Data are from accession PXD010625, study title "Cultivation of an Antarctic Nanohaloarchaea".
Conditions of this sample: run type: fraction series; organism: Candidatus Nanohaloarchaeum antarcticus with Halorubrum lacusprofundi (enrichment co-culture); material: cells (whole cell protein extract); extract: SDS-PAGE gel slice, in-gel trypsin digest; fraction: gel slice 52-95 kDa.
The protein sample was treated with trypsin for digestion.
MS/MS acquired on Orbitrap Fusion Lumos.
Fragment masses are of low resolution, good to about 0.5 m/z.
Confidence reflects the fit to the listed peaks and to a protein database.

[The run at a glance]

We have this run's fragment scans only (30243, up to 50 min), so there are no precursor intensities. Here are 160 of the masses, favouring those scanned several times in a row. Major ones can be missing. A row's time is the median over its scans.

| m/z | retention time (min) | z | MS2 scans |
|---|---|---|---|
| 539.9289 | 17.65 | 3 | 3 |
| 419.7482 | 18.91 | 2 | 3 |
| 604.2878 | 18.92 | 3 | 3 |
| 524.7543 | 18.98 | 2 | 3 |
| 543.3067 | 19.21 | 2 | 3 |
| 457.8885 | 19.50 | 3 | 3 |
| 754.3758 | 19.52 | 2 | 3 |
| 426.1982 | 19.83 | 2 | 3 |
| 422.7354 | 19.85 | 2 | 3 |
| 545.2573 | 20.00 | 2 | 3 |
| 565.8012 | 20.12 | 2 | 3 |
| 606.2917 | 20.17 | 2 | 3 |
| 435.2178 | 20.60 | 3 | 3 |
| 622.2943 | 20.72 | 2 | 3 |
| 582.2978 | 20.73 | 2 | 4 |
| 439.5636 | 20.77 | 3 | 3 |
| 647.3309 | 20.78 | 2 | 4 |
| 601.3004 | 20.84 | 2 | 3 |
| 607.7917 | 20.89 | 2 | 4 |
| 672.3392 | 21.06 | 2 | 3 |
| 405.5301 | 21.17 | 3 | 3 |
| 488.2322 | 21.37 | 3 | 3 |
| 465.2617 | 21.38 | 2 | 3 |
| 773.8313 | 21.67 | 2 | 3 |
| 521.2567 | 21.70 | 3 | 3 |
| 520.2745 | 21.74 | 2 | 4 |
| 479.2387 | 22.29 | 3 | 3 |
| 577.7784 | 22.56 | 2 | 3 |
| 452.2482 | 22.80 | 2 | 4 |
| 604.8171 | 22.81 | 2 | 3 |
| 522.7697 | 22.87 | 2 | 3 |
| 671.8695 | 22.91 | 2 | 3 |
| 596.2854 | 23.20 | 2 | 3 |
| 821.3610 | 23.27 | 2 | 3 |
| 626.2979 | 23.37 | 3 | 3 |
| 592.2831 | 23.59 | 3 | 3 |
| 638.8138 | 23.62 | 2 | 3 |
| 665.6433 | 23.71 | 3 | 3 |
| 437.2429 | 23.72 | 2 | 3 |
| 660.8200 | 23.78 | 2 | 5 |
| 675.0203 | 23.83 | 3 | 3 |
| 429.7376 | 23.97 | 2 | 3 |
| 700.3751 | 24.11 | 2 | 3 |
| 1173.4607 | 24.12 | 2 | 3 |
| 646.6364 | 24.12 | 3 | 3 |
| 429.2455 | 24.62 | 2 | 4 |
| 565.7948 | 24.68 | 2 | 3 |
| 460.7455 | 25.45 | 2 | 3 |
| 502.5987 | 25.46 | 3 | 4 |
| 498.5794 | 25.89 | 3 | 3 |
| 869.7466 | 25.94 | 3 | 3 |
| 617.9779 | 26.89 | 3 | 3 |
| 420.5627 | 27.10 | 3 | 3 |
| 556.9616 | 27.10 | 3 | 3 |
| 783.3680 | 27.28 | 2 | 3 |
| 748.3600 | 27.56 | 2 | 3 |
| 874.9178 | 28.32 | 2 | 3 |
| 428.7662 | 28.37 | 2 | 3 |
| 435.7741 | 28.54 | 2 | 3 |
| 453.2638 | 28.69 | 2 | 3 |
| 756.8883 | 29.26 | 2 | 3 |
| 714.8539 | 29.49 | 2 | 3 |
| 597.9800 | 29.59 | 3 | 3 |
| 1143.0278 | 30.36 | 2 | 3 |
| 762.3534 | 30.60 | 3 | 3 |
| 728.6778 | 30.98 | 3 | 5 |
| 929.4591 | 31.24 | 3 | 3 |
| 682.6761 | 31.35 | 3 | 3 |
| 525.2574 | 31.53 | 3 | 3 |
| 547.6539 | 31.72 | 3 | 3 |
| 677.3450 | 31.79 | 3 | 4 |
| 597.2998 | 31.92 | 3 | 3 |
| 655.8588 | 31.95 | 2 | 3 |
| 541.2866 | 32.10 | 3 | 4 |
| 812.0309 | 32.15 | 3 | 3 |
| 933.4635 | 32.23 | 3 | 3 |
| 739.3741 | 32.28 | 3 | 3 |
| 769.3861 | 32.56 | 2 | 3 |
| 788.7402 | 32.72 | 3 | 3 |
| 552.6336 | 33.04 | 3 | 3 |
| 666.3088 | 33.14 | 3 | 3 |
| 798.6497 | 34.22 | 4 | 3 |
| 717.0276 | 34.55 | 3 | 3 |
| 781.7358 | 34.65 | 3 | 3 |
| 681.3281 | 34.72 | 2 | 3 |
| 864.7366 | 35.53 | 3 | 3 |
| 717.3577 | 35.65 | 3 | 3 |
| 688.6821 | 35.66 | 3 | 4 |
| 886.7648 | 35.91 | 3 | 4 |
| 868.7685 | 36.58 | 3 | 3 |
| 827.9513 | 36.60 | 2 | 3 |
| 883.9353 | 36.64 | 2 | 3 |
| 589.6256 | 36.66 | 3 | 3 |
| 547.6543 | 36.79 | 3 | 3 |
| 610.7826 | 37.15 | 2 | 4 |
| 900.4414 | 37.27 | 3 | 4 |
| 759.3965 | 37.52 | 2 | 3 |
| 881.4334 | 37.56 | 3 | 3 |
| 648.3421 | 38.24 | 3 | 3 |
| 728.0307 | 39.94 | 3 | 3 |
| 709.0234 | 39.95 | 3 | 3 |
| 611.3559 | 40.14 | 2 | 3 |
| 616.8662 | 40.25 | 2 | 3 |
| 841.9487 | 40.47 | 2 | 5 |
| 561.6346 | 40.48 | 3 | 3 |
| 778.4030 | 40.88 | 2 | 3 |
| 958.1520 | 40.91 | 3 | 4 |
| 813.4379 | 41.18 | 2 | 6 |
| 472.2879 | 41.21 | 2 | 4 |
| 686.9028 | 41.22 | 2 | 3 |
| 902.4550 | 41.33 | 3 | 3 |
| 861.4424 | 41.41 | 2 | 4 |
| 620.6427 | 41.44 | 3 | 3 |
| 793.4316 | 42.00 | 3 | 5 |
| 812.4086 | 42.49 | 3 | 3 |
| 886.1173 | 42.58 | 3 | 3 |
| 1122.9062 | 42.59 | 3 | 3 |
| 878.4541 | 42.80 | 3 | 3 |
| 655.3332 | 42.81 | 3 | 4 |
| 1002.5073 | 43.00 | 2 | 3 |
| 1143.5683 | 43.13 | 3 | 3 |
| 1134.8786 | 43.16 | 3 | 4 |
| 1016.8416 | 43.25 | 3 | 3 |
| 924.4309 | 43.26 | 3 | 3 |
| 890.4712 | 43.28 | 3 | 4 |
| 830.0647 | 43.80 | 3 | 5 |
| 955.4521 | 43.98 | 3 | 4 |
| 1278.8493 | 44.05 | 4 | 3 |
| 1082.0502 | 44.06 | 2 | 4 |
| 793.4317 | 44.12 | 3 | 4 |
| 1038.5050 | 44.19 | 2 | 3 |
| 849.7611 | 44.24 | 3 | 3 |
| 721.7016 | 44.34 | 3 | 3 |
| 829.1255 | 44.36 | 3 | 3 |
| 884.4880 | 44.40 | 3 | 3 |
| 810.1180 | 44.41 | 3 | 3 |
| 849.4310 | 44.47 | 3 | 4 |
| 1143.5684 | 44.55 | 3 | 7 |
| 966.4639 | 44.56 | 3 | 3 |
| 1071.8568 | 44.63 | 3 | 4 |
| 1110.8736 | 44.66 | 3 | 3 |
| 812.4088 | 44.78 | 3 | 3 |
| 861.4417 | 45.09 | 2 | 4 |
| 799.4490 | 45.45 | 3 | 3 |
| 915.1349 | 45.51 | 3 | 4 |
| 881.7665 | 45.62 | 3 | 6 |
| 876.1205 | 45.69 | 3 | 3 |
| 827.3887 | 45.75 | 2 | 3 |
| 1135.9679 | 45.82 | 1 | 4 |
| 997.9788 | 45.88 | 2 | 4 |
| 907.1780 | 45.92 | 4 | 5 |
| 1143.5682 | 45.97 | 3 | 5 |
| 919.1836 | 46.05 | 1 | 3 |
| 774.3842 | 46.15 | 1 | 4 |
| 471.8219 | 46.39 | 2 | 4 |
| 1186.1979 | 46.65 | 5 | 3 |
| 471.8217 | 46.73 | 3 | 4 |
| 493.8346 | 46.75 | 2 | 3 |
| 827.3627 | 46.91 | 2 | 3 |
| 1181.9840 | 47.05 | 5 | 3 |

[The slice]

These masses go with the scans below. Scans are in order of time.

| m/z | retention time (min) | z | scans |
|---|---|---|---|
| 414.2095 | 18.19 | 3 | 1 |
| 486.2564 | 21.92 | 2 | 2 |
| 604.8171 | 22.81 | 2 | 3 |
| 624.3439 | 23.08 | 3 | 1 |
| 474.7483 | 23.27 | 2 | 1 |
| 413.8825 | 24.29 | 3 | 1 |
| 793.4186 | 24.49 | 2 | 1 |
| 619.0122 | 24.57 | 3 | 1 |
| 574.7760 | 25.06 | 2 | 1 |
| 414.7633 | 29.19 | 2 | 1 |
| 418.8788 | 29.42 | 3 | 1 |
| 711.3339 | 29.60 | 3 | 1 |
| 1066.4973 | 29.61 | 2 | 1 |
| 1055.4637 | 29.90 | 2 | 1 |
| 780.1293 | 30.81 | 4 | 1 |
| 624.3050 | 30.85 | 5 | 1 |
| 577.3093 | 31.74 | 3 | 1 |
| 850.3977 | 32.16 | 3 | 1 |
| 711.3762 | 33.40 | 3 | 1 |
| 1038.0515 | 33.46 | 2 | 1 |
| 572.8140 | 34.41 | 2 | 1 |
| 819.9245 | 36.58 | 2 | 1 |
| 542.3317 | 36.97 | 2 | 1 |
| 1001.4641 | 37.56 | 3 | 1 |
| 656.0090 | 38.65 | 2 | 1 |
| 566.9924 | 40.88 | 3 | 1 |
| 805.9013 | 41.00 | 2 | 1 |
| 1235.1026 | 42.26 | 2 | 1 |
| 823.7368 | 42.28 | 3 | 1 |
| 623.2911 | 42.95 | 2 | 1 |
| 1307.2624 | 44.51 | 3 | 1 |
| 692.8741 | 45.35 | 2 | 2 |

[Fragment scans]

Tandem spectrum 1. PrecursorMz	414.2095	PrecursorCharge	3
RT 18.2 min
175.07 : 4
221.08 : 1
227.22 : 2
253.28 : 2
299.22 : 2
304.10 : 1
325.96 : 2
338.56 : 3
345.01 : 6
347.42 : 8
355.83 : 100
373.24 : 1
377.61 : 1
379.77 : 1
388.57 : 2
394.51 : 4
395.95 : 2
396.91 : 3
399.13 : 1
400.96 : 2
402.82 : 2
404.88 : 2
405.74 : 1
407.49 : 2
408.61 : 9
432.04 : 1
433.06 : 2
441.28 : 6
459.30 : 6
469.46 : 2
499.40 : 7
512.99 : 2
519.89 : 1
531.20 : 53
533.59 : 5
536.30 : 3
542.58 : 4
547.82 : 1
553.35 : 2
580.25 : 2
First choice: SRGDDLRHER (confidence 99%)
Peaks accounted for: 175.07 y1, 355.83 y5 2+, 408.61 p-H2O 3+, 441.28 y3, 469.46 b8 2+, 499.40 y8 2+, 531.20 b5

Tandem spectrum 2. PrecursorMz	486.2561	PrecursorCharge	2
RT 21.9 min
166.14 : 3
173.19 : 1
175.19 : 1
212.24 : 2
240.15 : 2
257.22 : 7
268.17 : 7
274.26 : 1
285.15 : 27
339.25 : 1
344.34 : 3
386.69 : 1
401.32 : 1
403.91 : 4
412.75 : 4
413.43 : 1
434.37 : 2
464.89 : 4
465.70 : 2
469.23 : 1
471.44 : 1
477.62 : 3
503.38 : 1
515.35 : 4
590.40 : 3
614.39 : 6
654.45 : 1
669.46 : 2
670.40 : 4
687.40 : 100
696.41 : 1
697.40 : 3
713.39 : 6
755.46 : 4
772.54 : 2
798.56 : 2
First choice: FHPSVTQR (confidence 99%)
Peaks accounted for: 257.22 a2, 268.17 b2-NH3, 285.15 b2, 344.34 y6 2+, 412.75 y7 2+, 590.40 y5, 670.40 y6-NH3, 687.40 y6

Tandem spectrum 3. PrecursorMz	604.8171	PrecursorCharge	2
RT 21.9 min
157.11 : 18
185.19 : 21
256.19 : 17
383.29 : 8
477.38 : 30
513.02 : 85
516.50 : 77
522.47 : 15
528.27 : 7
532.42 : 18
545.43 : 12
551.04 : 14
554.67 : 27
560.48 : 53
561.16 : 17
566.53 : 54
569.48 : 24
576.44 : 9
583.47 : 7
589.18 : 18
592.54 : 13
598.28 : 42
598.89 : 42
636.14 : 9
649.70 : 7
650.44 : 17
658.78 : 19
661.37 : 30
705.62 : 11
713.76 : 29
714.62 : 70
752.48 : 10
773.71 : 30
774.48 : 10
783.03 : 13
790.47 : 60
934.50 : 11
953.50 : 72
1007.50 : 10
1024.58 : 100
First choice: ALAYEETRQK (confidence 99%)
Peaks accounted for: 157.11 a2, 185.19 b2, 256.19 b3, 477.38 y7 2+, 513.02 y8 2+, 532.42 y4, 560.48 y9-H2O 2+, 569.48 y9 2+, 661.37 y5, 790.47 y6, 934.50 b8, 953.50 y7, 1007.50 y8-NH3, 1024.58 y8

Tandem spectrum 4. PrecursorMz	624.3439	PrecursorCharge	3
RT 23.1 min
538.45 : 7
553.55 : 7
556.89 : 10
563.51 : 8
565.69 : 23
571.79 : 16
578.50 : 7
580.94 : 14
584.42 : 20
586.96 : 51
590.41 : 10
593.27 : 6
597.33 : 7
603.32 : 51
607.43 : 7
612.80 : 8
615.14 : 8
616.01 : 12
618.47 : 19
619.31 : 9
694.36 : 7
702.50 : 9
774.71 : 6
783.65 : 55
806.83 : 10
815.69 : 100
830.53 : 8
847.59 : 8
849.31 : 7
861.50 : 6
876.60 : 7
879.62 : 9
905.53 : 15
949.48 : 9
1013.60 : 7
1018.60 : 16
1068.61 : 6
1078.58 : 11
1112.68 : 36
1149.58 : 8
First choice: IKGGQM(ox)KPGQQVTVIDR (confidence 99%)
Peaks accounted for: 556.89 y10 2+, 586.96 y16 3+, 603.32 y5, 618.47 p-H2O 3+, 694.36 y12 2+, 702.50 y6, 815.69 y15 2+, 830.53 y7, 849.31 b16 2+, 879.62 y16 2+, 1112.68 y10

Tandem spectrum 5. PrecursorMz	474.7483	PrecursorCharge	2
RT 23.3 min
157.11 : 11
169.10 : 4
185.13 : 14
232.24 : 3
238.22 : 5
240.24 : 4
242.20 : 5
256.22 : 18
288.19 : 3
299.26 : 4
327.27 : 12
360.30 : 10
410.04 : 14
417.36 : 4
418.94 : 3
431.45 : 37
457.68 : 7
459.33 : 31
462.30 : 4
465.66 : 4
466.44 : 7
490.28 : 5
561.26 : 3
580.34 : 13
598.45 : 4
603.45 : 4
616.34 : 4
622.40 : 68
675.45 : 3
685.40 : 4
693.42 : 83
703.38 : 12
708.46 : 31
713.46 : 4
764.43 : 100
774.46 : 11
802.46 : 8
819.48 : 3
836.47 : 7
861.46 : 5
First choice: SPAAYVQGR (confidence 99%)
Peaks accounted for: 157.11 a2, 185.13 b2, 232.24 y2, 238.22 b3-H2O, 256.22 b3, 299.26 a4, 327.27 b4, 360.30 y3, 431.45 y8 2+, 459.33 y4, 462.30 a5, 490.28 b5, 622.40 y5, 675.45 y6-H2O, 693.42 y6, 764.43 y7, 774.46 b8, 861.46 y8

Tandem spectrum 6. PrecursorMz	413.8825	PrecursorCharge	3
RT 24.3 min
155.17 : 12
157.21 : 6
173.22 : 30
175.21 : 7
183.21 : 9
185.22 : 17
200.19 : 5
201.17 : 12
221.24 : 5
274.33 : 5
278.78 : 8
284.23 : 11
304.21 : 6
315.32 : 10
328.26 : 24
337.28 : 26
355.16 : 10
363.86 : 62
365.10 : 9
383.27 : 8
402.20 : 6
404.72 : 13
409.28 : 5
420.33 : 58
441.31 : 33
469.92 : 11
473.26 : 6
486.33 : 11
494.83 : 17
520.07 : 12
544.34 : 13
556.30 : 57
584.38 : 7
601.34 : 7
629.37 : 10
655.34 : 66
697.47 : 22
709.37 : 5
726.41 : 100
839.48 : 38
First choice: EATVIAVDHER (confidence 99%)
Peaks accounted for: 157.21 y1-H2O, 173.22 a2, 175.21 y1, 183.21 b2-H2O, 201.17 b2, 221.24 y3 2+, 274.33 a3, 278.78 y4 2+, 284.23 b6-H2O 2+ or b3-H2O, 304.21 y2, 328.26 y5 2+, 363.86 y6 2+, 383.27 b4-H2O, 420.33 y7 2+, 441.31 y3, 469.92 y8 2+, 556.30 y4, 655.34 y5, 709.37 y6-NH3, 726.41 y6, 839.48 y7

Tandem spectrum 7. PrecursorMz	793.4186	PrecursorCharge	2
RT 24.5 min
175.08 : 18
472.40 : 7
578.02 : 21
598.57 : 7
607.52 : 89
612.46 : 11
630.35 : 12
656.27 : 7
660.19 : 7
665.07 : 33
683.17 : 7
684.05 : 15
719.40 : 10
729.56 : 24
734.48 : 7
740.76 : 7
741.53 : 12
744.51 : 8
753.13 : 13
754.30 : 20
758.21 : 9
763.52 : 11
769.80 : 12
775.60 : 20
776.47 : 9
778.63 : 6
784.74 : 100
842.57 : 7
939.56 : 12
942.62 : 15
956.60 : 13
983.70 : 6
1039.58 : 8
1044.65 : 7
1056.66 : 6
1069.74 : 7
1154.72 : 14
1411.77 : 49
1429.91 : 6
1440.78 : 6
First choice: KEDGSLVLNPSRDR (confidence 95%)
Peaks accounted for: 175.08 y1, 598.57 y11-H2O 2+, 607.52 y11 2+, 612.46 b6-H2O or y5-H2O, 630.35 y5 or b6, 665.07 y12 2+, 729.56 y13 2+ or b7, 744.51 y6, 784.74 p-H2O 2+, 842.57 b8, 939.56 b9-NH3 or y8-NH3, 956.60 y8 or b9, 1069.74 y9, 1411.77 b13, 1440.78 y13-NH3

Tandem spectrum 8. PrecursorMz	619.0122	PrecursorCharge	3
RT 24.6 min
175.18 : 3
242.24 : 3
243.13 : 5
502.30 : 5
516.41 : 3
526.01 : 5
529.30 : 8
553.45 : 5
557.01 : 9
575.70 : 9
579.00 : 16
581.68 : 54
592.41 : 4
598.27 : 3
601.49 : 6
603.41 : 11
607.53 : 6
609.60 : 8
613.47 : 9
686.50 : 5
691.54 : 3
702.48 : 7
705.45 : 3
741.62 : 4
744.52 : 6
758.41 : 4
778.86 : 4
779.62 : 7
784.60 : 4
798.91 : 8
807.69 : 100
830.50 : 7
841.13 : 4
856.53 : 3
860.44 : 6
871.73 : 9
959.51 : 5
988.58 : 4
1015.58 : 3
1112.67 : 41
Compared with scan 4, this peptide measures about 16.00 Da lighter. Recurring here: scan 4's y5, y6, y7, y10 and y10 2+. Shifted by that mass, divided by the ion's charge: that scan's b16 2+ to 841.13, y12 2+ to 686.50, y15 2+ to 807.69, y16 2+ to 871.73, y16 3+ to 581.68.
First choice: IKGGQMKPGQQVTVIDR (confidence 99%)
Peaks accounted for: 175.18 y1, 242.24 b2, 502.30 y4, 557.01 y10 2+, 575.70 y16-H2O 3+ or y16-NH3 3+, 581.68 y16 3+, 598.27 b6-NH3, 603.41 y5, 613.47 p-H2O 3+, 686.50 y12 2+, 702.48 y6, 798.91 y15-NH3 2+ or y15-H2O 2+, 807.69 y15 2+, 830.50 y7, 841.13 b16 2+, 871.73 y16 2+, 1015.58 y9, 1112.67 y10

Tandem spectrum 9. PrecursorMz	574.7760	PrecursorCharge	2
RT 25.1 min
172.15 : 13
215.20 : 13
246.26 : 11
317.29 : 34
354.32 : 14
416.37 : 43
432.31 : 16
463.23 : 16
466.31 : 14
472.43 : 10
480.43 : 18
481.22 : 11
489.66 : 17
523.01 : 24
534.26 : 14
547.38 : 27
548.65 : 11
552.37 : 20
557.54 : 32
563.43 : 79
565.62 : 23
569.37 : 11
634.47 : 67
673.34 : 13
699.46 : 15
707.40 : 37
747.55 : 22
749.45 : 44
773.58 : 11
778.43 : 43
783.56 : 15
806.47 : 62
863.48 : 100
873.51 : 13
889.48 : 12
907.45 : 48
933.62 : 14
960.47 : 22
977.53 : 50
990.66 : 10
First choice: GNNGGDAFVAAR (confidence 99%)
Peaks accounted for: 172.15 b2, 246.26 y2, 317.29 y3, 416.37 y4, 432.31 y9 2+, 480.43 y10-H2O 2+, 563.43 y5, 634.47 y6, 749.45 y7, 806.47 y8, 863.48 y9, 977.53 y10

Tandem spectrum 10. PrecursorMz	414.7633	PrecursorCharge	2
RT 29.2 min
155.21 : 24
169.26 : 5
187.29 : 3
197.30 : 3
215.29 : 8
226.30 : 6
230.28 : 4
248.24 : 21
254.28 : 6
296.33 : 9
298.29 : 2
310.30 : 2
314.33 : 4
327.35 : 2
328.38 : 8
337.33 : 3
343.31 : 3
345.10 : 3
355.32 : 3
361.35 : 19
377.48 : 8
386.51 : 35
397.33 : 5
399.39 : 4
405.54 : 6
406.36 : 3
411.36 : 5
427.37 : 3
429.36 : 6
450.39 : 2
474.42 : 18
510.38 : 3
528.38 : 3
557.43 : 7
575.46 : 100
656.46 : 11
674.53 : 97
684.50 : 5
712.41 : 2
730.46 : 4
First choice: GPVTLLTK (confidence 99%)
Peaks accounted for: 155.21 b2, 226.30 a3, 230.28 y2-H2O, 248.24 y2, 254.28 b3, 337.33 b4-H2O, 343.31 y3-H2O, 355.32 b4, 361.35 y3, 386.51 y7 2+, 450.39 b5-H2O, 474.42 y4, 557.43 y5-H2O, 575.46 y5, 656.46 y6-H2O, 674.53 y6

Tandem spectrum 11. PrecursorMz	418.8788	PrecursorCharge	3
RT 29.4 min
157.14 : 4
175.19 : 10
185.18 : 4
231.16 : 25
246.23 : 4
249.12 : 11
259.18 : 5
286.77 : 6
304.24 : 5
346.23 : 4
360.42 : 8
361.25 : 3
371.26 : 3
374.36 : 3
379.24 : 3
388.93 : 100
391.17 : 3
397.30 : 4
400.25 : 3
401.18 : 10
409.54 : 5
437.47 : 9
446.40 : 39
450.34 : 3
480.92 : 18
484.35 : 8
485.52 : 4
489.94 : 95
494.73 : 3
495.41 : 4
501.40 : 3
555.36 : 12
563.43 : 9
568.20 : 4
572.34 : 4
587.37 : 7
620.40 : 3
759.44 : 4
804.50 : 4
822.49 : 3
First choice: EFSDGFAGLRR (confidence 99%)
Peaks accounted for: 175.19 y1, 249.12 a2, 259.18 b2-H2O, 286.77 y5 2+, 346.23 b3-H2O, 360.42 y6 2+, 388.93 y7 2+, 437.47 y8-H2O 2+, 446.40 y8 2+, 480.92 y9-H2O 2+, 484.35 y4-NH3, 485.52 y4-NH3 iso1, 489.94 y9 2+, 501.40 y4, 555.36 y5-NH3, 563.43 y10 2+, 572.34 y5

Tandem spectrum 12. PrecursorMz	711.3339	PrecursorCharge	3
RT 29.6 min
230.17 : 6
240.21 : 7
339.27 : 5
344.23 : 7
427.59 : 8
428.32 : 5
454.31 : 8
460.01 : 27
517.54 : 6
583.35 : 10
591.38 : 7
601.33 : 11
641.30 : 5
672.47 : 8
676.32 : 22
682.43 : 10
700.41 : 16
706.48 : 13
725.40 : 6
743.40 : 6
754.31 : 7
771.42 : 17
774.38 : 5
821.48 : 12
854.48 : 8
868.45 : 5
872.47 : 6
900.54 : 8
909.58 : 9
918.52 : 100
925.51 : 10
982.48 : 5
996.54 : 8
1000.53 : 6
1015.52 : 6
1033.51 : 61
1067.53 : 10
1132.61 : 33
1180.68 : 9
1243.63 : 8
First choice: EQVDEVATQVDPDDTETLK (confidence 99%)
Peaks accounted for: 230.17 a2, 240.21 b2-H2O, 339.27 b3-H2O, 344.23 y3-NH3, 454.31 b4-H2O, 460.01 y8 2+, 517.54 y9 2+, 583.35 b5-H2O, 591.38 y5, 601.33 b5, 682.43 b6-H2O, 700.41 b6, 706.48 y6, 743.40 a7, 754.31 b7-NH3, 771.42 b7 or b14 2+, 821.48 y7, 854.48 b8-H2O, 872.47 b8, 900.54 y8-H2O, 918.52 y8, 982.48 b9-H2O, 1000.53 b9, 1015.52 y9-H2O, 1033.51 y9, 1132.61 y10, 1243.63 y11-NH3

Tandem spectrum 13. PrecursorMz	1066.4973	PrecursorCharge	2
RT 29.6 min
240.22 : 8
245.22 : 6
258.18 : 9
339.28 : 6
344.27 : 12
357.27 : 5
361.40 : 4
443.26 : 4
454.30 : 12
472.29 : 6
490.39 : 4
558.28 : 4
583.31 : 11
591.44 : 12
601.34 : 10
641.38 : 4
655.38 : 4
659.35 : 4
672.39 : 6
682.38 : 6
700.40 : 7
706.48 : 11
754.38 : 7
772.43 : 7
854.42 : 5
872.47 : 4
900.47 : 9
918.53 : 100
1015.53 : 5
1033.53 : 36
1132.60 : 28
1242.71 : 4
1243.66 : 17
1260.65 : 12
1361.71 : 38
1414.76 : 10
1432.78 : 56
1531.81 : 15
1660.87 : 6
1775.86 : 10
Same neutral mass as scan 12, in a different charge state and at about the same time. The peaks in common include scan 12's b5, b6, b8, y5, y6, y8, y9 and y10.
First choice: EQVDEVATQVDPDDTETLK (confidence 99%)
Peaks accounted for: 240.22 b2-H2O, 258.18 b2, 339.28 b3-H2O, 344.27 y3-NH3, 357.27 b3, 361.40 y3, 454.30 b4-H2O, 472.29 b4, 490.39 y4, 583.31 b5-H2O, 591.44 y5, 601.34 b5, 672.39 a6, 682.38 b6-H2O, 700.40 b6, 706.48 y6, 754.38 b7-NH3, 854.42 b8-H2O, 872.47 b8, 900.47 y8-H2O, 918.53 y8, 1015.53 y9-H2O, 1033.53 y9, 1132.60 y10, 1242.71 y11-H2O, 1243.66 y11-NH3, 1260.65 y11, 1361.71 y12, 1414.76 y13-H2O, 1432.78 y13, 1531.81 y14, 1660.87 y15, 1775.86 y16

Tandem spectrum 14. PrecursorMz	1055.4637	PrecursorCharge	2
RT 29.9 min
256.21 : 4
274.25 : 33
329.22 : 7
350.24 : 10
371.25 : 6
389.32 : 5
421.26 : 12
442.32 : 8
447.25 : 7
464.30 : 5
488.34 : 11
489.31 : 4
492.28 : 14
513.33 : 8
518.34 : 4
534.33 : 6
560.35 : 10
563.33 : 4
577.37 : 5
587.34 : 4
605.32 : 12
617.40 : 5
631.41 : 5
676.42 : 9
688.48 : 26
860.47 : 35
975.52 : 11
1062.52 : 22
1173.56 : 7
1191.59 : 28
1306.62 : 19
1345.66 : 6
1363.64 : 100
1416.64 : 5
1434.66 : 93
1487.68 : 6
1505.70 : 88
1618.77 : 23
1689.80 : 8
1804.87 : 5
First choice: AAYDALAAGDESDGDAEVDVR (confidence 99%)
Peaks accounted for: 256.21 y2-H2O, 274.25 y2, 371.25 y3-H2O, 389.32 y3, 421.26 b4, 464.30 a5, 488.34 y4, 489.31 y4 iso1, 492.28 b5, 577.37 a6, 587.34 b6-H2O, 605.32 b6, 617.40 y5, 676.42 b7, 688.48 y6, 860.47 y8, 975.52 y9, 1062.52 y10, 1173.56 y11-H2O, 1191.59 y11, 1306.62 y12, 1345.66 y13-H2O, 1363.64 y13, 1416.64 y14-H2O, 1434.66 y14, 1487.68 y15-H2O, 1505.70 y15, 1618.77 y16, 1689.80 y17, 1804.87 y18

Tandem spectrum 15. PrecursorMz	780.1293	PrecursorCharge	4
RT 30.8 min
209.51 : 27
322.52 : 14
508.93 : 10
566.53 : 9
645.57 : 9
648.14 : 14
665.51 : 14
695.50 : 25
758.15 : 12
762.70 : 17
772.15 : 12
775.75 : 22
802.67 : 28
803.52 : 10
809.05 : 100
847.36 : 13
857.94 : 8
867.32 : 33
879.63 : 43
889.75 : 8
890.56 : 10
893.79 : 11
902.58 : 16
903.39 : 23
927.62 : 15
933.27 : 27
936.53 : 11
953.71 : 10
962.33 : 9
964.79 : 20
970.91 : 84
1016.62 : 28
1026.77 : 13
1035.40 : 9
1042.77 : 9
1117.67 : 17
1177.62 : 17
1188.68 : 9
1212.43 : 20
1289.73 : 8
First choice: AHLEEDPGSLQHAGGSIETATHTLVNYNR (confidence 99%)
Peaks accounted for: 322.52 b3, 508.93 y8 2+, 566.53 y4, 645.57 y11 2+, 648.14 y18 3+, 665.51 y5, 695.50 b6, 867.32 y16 2+, 879.63 y7, 889.75 b26 3+, 893.79 y17-H2O 2+, 902.58 y17 2+, 933.27 y26 3+, 936.53 b9, 962.33 y18-H2O 2+, 970.91 y27 3+ or y18 2+, 1016.62 y8, 1035.40 y19 2+, 1042.77 b21-H2O 2+, 1117.67 y9, 1177.62 b11, 1188.68 y10, 1212.43 y23 2+, 1289.73 y11

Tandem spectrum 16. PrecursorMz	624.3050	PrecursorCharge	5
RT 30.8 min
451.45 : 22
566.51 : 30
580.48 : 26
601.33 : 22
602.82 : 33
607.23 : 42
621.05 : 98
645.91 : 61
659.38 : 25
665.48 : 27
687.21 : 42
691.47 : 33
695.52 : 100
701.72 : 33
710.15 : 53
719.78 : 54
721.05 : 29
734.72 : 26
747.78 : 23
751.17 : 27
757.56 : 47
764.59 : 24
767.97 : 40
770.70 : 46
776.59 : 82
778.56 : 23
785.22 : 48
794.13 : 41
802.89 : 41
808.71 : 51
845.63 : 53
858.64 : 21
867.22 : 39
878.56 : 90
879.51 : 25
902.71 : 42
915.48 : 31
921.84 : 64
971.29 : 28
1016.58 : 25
The same neutral mass as scan 15, in a different charge state and at about the same time. The peaks in common include scan 15's y4, y5, y8, y16 2+ and y17 2+.
First choice: AHLEEDPGSLQHAGGSIETATHTLVNYNR (confidence 90%)
Peaks accounted for: 451.45 b4, 566.51 y4, 580.48 b5 or b11-H2O 2+, 621.05 p-H2O 5+, 665.48 y5, 778.56 y6, 794.13 b16 2+, 808.71 y23 3+, 867.22 y16 2+, 902.71 y17 2+, 971.29 y18 2+, 1016.58 y8

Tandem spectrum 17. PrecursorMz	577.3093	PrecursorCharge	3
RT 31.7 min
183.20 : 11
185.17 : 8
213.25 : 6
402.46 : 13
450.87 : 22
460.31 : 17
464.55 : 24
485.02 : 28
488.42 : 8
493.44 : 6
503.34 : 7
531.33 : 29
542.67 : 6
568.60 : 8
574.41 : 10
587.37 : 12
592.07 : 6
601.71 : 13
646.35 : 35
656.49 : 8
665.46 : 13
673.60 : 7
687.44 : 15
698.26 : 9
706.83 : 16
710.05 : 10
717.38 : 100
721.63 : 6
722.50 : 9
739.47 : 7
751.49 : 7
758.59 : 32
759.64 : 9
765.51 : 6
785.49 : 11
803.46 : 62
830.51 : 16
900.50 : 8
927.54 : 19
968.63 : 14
First choice: M(ox)KVLVTDPIADAGLDR (confidence 99%)
Peaks accounted for: 402.46 b7 2+, 450.87 b8 2+, 460.31 y4, 464.55 y9 2+, 488.42 b4, 531.33 y5, 587.37 b5, 646.35 y6, 717.38 y7, 785.49 b7-H2O, 803.46 b7, 830.51 y8, 900.50 b8, 927.54 y9

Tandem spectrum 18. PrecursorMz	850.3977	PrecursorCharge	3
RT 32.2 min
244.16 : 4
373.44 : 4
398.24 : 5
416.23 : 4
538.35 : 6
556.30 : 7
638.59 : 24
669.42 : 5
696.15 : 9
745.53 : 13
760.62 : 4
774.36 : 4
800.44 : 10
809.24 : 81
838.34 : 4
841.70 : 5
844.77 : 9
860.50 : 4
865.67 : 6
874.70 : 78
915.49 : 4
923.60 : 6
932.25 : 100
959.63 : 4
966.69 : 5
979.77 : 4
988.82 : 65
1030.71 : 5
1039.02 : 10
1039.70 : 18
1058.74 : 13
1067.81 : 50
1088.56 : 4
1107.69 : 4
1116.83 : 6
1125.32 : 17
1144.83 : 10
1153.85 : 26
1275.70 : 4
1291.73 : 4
First choice: GGEGDGTIDMPEDLSGSADLTTVRR (confidence 99%)
Peaks accounted for: 244.16 b3, 373.44 y6 2+, 398.24 b5-H2O, 416.23 b5, 538.35 y10 2+, 556.30 b7-H2O, 638.59 y12 2+, 669.42 b8-H2O, 696.15 y13 2+, 745.53 y6, 760.62 y14 2+, 774.36 a9, 809.24 y15 2+, 844.77 p-H2O 3+, 860.50 y7, 865.67 y16-H2O 2+, 874.70 y16 2+, 915.49 b10-H2O, 932.25 y17 2+, 959.63 b20 2+, 988.82 y18 2+, 1039.02 y19 2+, 1058.74 y20-H2O 2+ or y10-NH3, 1067.81 y20 2+, 1125.32 y21 2+, 1153.85 y22 2+, 1275.70 y12

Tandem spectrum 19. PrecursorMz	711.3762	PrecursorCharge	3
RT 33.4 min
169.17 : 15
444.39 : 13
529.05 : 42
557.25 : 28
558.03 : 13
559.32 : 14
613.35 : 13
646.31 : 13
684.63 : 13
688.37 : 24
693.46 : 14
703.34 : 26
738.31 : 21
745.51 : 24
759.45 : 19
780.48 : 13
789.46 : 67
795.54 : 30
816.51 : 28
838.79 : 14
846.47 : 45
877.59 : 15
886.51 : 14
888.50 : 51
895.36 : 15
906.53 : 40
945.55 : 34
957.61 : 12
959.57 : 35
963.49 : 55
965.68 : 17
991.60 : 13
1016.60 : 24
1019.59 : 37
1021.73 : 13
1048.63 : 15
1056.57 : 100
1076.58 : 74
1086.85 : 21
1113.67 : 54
First choice: FIPH(cam)DGAPALPAVTEDVVAR (confidence 15%); else FIPHD(cam)GAPALPAVTEDVVAR (confidence 10%)
Peaks accounted for (top candidate): 444.39 y4, 529.05 y10 2+, 559.32 y5, 688.37 y6, 789.46 y7, 795.54 b7, 888.50 y8, 945.55 b9-H2O, 959.57 y9, 963.49 b9, 1056.57 y10, 1076.58 b10

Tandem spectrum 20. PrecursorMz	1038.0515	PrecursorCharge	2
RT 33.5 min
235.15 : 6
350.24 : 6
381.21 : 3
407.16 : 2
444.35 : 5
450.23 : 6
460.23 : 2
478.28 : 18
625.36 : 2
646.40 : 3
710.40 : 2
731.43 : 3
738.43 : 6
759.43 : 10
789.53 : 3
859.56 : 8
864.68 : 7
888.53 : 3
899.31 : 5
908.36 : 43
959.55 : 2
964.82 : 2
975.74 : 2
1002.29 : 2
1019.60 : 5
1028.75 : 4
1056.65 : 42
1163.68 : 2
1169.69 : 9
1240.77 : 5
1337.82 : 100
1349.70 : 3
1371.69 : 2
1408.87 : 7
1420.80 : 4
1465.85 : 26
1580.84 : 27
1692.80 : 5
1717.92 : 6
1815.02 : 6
First choice: FIPHDGAPALPAVTEDVVAR (confidence 99%)
Peaks accounted for: 444.35 y4, 478.28 b4-NH3, 710.40 a7, 738.43 b7, 789.53 y7, 859.56 y17 2+, 908.36 y18 2+, 959.55 y9, 1019.60 b10, 1056.65 y10, 1169.69 y11, 1240.77 y12, 1337.82 y13, 1408.87 y14, 1465.85 y15, 1580.84 y16, 1717.92 y17, 1815.02 y18

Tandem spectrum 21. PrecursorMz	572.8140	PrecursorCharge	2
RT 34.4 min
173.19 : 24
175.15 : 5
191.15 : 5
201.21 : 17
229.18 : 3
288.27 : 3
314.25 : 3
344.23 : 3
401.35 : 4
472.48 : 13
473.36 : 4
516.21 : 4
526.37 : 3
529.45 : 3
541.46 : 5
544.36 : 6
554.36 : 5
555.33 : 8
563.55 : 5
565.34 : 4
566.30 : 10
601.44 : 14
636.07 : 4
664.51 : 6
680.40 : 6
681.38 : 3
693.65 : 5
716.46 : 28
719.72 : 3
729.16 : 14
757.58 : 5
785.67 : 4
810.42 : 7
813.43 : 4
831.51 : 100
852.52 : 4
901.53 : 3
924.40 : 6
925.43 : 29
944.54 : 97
First choice: SLIDDEALLR (confidence 99%)
Peaks accounted for: 173.19 a2, 175.15 y1, 201.21 b2, 288.27 y2, 314.25 b3, 472.48 y4, 473.36 y4 iso1, 526.37 b5-H2O, 529.45 y9 2+, 544.36 b5, 601.44 y5, 716.46 y6, 813.43 y7-H2O, 831.51 y7, 944.54 y8

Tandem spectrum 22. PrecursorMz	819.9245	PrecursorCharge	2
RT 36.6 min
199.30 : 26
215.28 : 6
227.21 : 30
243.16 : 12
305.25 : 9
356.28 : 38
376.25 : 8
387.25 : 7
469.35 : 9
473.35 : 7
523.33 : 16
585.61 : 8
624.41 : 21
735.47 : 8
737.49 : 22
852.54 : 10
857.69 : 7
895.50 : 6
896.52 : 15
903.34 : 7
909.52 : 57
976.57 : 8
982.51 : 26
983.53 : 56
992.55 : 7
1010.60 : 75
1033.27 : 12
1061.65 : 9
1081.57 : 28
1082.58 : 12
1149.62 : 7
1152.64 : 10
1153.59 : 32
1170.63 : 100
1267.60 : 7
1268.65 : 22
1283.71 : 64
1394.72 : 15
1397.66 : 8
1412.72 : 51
First choice: ILELC(cam)TGDLTFASAK (confidence 99%)
Peaks accounted for: 199.30 a2, 227.21 b2, 305.25 y3, 356.28 b3, 376.25 y4, 469.35 b4, 523.33 y5, 624.41 y6, 737.49 y7, 852.54 y8, 909.52 y9, 992.55 y10-H2O, 1010.60 y10, 1152.64 y11-H2O, 1153.59 y11-NH3, 1170.63 y11, 1283.71 y12, 1394.72 y13-H2O, 1412.72 y13

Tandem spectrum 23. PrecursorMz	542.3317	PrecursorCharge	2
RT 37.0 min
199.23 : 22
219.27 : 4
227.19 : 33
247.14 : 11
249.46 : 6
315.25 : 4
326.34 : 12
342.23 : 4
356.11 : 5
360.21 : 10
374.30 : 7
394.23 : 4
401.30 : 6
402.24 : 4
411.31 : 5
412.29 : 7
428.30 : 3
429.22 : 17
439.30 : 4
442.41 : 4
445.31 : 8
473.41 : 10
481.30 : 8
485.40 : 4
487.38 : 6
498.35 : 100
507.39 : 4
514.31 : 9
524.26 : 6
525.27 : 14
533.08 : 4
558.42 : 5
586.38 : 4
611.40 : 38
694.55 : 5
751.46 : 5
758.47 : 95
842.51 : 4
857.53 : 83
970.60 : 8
First choice: LLVFLPPER (confidence 99%)
Peaks accounted for: 199.23 a2, 227.19 b2, 326.34 b3, 401.30 y3, 429.22 y7 2+, 445.31 a4, 473.41 b4, 481.30 y4-NH3, 498.35 y4, 558.42 a5, 586.38 b5, 611.40 y5, 758.47 y6, 857.53 y7, 970.60 y8

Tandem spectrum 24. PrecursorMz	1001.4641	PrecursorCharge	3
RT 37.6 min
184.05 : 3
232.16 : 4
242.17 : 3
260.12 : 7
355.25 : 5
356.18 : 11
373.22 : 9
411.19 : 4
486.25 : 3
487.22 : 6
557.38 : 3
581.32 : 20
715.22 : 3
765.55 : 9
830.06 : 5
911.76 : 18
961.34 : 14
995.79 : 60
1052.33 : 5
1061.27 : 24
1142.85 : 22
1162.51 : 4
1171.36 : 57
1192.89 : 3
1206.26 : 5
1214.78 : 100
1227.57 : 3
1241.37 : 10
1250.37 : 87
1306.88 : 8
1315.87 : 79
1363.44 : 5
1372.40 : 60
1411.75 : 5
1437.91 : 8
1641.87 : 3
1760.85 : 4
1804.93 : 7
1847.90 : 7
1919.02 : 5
First choice: QMLMASGYEAVYETGTAFRAEDFATSR (confidence 99%)
Peaks accounted for: 232.16 a2, 242.17 b2-H2O, 260.12 b2, 355.25 b3-H2O, 356.18 b3-NH3, 373.22 b3, 486.25 b4-H2O, 487.22 b4-NH3, 557.38 b5-H2O, 581.32 y5, 715.22 y13 2+, 765.55 y14 2+, 830.06 y15 2+, 911.76 y16 2+, 961.34 y17 2+, 995.79 p-H2O 3+, 1061.27 y19 2+, 1142.85 y20 2+, 1171.36 y21 2+, 1214.78 y22 2+, 1241.37 y23-H2O 2+, 1250.37 y23 2+, 1315.87 y24 2+, 1372.40 y25 2+, 1411.75 y13-NH3, 1437.91 y26 2+, 1641.87 y15-NH3, 1804.93 y16-NH3

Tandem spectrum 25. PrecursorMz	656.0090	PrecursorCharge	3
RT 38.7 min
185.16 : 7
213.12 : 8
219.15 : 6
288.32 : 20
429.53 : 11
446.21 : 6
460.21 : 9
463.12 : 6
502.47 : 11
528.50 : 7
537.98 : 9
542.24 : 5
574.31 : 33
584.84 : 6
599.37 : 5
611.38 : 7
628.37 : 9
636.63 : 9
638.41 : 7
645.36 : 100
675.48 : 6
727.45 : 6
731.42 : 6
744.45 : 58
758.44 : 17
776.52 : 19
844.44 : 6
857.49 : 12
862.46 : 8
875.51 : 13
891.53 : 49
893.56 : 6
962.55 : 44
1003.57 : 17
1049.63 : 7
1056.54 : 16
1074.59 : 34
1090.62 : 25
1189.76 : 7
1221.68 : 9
First choice: LVGEEFTVQAFVANGDLR isolated at M+1 (confidence 99%)
Peaks accounted for: 185.16 a2, 213.12 b2, 288.32 y2, 446.21 y8 2+, 460.21 y4, 502.47 b9 2+, 528.50 b5, 537.98 b10 2+, 574.31 y5, 611.38 b11 2+, 628.37 y6-NH3, 645.36 y6, 675.48 b6, 727.45 y7-NH3, 744.45 y7, 758.44 b7-H2O, 776.52 b7, 857.49 b8-H2O, 875.51 b8, 891.53 y8, 962.55 y9, 1003.57 b9, 1056.54 b10-H2O, 1074.59 b10, 1090.62 y10, 1189.76 y11, 1221.68 b11

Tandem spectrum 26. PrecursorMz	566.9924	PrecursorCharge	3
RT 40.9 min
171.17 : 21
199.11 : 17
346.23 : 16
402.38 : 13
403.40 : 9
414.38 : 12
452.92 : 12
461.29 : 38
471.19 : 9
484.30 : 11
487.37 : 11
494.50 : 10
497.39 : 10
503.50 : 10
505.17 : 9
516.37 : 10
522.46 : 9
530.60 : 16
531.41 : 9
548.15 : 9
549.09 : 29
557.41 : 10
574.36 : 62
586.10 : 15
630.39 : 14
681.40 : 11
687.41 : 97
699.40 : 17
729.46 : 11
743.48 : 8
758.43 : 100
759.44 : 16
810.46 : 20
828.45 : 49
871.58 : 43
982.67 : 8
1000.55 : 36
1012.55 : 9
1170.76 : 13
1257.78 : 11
First choice: VVTAASGIEIALLDAAGK (confidence 99%)
Peaks accounted for: 171.17 a2, 199.11 b2, 346.23 y4, 461.29 y5, 471.19 b10 2+, 557.41 y11 2+, 574.36 y6, 586.10 y12 2+, 681.40 b8-H2O, 687.41 y7, 699.40 b8, 758.43 y8, 759.44 y8 iso1, 810.46 b9-H2O, 828.45 b9, 871.58 y9, 1000.55 y10, 1012.55 b11, 1170.76 y12, 1257.78 y13

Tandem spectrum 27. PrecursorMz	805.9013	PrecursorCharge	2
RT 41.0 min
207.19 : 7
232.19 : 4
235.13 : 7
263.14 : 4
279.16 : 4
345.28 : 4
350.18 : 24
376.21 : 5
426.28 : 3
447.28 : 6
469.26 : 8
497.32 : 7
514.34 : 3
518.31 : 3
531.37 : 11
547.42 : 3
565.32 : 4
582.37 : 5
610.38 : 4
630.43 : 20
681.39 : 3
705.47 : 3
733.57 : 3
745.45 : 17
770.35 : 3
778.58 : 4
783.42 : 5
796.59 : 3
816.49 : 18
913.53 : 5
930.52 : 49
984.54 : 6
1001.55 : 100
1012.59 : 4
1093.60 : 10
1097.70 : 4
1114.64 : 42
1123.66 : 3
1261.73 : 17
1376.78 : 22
First choice: AYDFLANADVWLGR (confidence 99%)
Peaks accounted for: 207.19 a2, 232.19 y2, 235.13 b2, 345.28 y3, 350.18 b3, 469.26 a4, 497.32 b4, 514.34 y4-NH3, 531.37 y4, 582.37 a5, 610.38 b5, 630.43 y5, 681.39 b6, 745.45 y6, 770.35 y13 2+, 816.49 y7, 913.53 y8-NH3, 930.52 y8, 984.54 y9-NH3, 1001.55 y9, 1097.70 y10-NH3, 1114.64 y10, 1261.73 y11, 1376.78 y12

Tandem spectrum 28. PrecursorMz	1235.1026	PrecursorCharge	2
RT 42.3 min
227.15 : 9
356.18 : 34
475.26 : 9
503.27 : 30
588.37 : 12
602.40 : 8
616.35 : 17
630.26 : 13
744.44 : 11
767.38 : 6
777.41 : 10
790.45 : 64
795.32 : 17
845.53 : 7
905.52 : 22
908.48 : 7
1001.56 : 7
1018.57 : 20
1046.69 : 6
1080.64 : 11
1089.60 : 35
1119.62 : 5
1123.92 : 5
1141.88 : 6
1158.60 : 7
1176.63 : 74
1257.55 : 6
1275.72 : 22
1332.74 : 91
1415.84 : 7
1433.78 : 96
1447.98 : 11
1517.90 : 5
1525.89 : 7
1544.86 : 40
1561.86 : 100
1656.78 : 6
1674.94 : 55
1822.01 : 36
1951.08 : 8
First choice: EYPEEFIQTGVSAIDGMNTLVR (confidence 99%)
Peaks accounted for: 602.40 y5, 630.26 b5-H2O, 767.38 a6, 777.41 b6-H2O, 790.45 y7, 795.32 b6, 905.52 y8, 908.48 b7, 1001.56 y9-NH3, 1018.57 y9, 1089.60 y10, 1119.62 b9-H2O, 1158.60 y11-H2O, 1176.63 y11, 1257.55 y12-H2O, 1275.72 y12, 1332.74 y13, 1415.84 y14-H2O, 1433.78 y14, 1544.86 y15-NH3, 1561.86 y15, 1656.78 y16-H2O, 1674.94 y16, 1822.01 y17, 1951.08 y18

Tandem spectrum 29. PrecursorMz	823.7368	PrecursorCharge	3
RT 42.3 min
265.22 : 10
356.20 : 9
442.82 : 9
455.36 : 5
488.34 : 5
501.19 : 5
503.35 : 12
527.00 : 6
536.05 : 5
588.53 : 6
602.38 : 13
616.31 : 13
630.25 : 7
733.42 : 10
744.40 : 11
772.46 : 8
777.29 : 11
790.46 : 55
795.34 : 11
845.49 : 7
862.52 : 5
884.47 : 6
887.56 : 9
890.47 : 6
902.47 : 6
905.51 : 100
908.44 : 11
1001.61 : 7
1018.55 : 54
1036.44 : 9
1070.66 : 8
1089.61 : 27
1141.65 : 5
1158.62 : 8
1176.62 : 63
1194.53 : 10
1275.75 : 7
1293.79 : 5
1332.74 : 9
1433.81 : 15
The same neutral mass as scan 28, in a different charge state and at about the same time. Shared peaks include scan 28's y7, y8, y9, y10, y11, y12, y13 and y14.
First choice: EYPEEFIQTGVSAIDGMNTLVR (confidence 99%)
Peaks accounted for: 265.22 a2, 488.34 y4, 501.19 b4-H2O, 602.38 y5, 630.25 b5-H2O, 733.42 y6, 777.29 b6-H2O, 790.46 y7, 795.34 b6, 890.47 b7-H2O, 902.47 y17-H2O 2+, 905.51 y8, 908.44 b7, 1001.61 y9-NH3, 1018.55 y9, 1036.44 b8, 1089.61 y10, 1158.62 y11-H2O, 1176.62 y11, 1194.53 b10, 1275.75 y12, 1293.79 b11, 1332.74 y13, 1433.81 y14

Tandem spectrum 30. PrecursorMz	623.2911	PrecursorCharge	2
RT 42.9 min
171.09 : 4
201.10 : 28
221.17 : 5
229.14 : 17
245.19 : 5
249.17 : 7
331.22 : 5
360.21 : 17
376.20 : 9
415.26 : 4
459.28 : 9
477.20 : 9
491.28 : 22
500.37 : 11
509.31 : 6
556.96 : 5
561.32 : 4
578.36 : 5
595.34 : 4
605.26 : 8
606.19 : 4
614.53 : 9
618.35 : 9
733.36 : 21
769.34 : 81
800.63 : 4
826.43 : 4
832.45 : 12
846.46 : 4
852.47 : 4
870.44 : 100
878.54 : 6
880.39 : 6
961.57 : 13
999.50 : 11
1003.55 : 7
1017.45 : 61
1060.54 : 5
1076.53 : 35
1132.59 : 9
First choice: DLFTFMMGGAR (confidence 99%)
Peaks accounted for: 201.10 a2, 229.14 b2, 360.21 y4, 376.20 b3, 459.28 b4-H2O, 477.20 b4, 491.28 y5, 500.37 y9-H2O 2+, 509.31 y9 2+, 556.96 y10-H2O 2+, 605.26 y6-NH3, 606.19 y6-NH3 iso1, 614.53 p-H2O 2+, 769.34 y7, 852.47 y8-H2O, 870.44 y8, 999.50 y9-H2O, 1017.45 y9

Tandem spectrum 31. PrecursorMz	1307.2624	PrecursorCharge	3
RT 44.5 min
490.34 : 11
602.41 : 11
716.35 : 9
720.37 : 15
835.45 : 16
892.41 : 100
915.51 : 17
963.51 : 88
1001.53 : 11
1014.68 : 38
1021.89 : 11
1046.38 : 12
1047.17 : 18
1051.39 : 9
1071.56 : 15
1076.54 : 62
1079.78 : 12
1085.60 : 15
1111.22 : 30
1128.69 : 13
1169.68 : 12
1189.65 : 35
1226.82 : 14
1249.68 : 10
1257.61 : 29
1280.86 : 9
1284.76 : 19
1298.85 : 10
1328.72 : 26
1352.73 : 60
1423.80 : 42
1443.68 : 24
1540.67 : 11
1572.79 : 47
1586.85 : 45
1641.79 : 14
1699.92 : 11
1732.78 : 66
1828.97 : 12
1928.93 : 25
First choice: DTAAEQRELGGEADEC(cam)PVYELYAYLLAGDDDELTK (confidence 99%)
Peaks accounted for: 490.34 y4, 720.37 y6, 835.45 y7, 892.41 y8, 915.51 b17 2+, 963.51 y9, 1014.68 b9, 1046.38 y18 2+ or b19 2+, 1071.56 b10, 1076.54 y10, 1085.60 y19-H2O 2+, 1111.22 b20 2+, 1128.69 b11, 1189.65 y11, 1257.61 b12, 1284.76 b23 2+, 1328.72 b13, 1352.73 y12, 1423.80 y13, 1443.68 b14, 1572.79 b15, 1586.85 y14, 1699.92 y15, 1732.78 b16, 1828.97 y16, 1928.93 b18

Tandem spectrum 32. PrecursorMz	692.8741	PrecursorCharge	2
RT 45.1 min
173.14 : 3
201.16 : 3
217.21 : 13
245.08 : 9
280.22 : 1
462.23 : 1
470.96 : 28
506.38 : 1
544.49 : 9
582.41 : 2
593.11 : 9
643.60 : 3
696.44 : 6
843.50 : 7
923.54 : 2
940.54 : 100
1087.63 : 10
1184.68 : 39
First choice: VTPFPFNFIFR (confidence 99%)
Peaks accounted for: 173.14 a2, 201.16 b2, 280.22 b3-H2O, 470.96 y7 2+, 544.49 y8 2+, 582.41 y4, 593.11 y9 2+, 643.60 y10 2+, 696.44 y5, 843.50 y6, 923.54 y7-NH3, 940.54 y7, 1087.63 y8, 1184.68 y9

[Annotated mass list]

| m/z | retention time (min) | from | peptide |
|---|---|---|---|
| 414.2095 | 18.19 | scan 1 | SRGDDLRHER |
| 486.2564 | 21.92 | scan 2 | FHPSVTQR |
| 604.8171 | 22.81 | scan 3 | ALAYEETRQK |
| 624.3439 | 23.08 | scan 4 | IKGGQM(ox)KPGQQVTVIDR |
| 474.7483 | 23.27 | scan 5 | SPAAYVQGR |
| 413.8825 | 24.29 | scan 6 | EATVIAVDHER |
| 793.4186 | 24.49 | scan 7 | KEDGSLVLNPSRDR |
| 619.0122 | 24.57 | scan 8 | IKGGQMKPGQQVTVIDR |
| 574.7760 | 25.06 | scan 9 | GNNGGDAFVAAR |
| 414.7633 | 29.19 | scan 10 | GPVTLLTK |
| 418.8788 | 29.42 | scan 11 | EFSDGFAGLRR |
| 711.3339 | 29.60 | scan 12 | EQVDEVATQVDPDDTETLK |
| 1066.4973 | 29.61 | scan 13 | EQVDEVATQVDPDDTETLK |
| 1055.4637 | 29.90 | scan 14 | AAYDALAAGDESDGDAEVDVR |
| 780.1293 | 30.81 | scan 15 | AHLEEDPGSLQHAGGSIETATHTLVNYNR |
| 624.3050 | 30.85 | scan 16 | AHLEEDPGSLQHAGGSIETATHTLVNYNR |
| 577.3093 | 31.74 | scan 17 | M(ox)KVLVTDPIADAGLDR |
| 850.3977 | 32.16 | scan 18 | GGEGDGTIDMPEDLSGSADLTTVRR |
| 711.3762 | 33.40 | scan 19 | FIPH(cam)DGAPALPAVTEDVVAR (only a guess) |
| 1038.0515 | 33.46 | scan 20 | FIPHDGAPALPAVTEDVVAR |
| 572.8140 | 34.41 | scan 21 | SLIDDEALLR |
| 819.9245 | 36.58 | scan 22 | ILELC(cam)TGDLTFASAK |
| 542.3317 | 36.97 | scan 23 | LLVFLPPER |
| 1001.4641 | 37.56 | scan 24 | QMLMASGYEAVYETGTAFRAEDFATSR |
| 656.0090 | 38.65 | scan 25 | LVGEEFTVQAFVANGDLR isolated at M+1 |
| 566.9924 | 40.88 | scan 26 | VVTAASGIEIALLDAAGK |
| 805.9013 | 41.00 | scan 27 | AYDFLANADVWLGR |
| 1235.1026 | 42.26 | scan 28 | EYPEEFIQTGVSAIDGMNTLVR |
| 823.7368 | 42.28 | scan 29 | EYPEEFIQTGVSAIDGMNTLVR |
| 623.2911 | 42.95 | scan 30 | DLFTFMMGGAR |
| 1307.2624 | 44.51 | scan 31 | DTAAEQRELGGEADEC(cam)PVYELYAYLLAGDDDELTK |
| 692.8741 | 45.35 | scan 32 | VTPFPFNFIFR |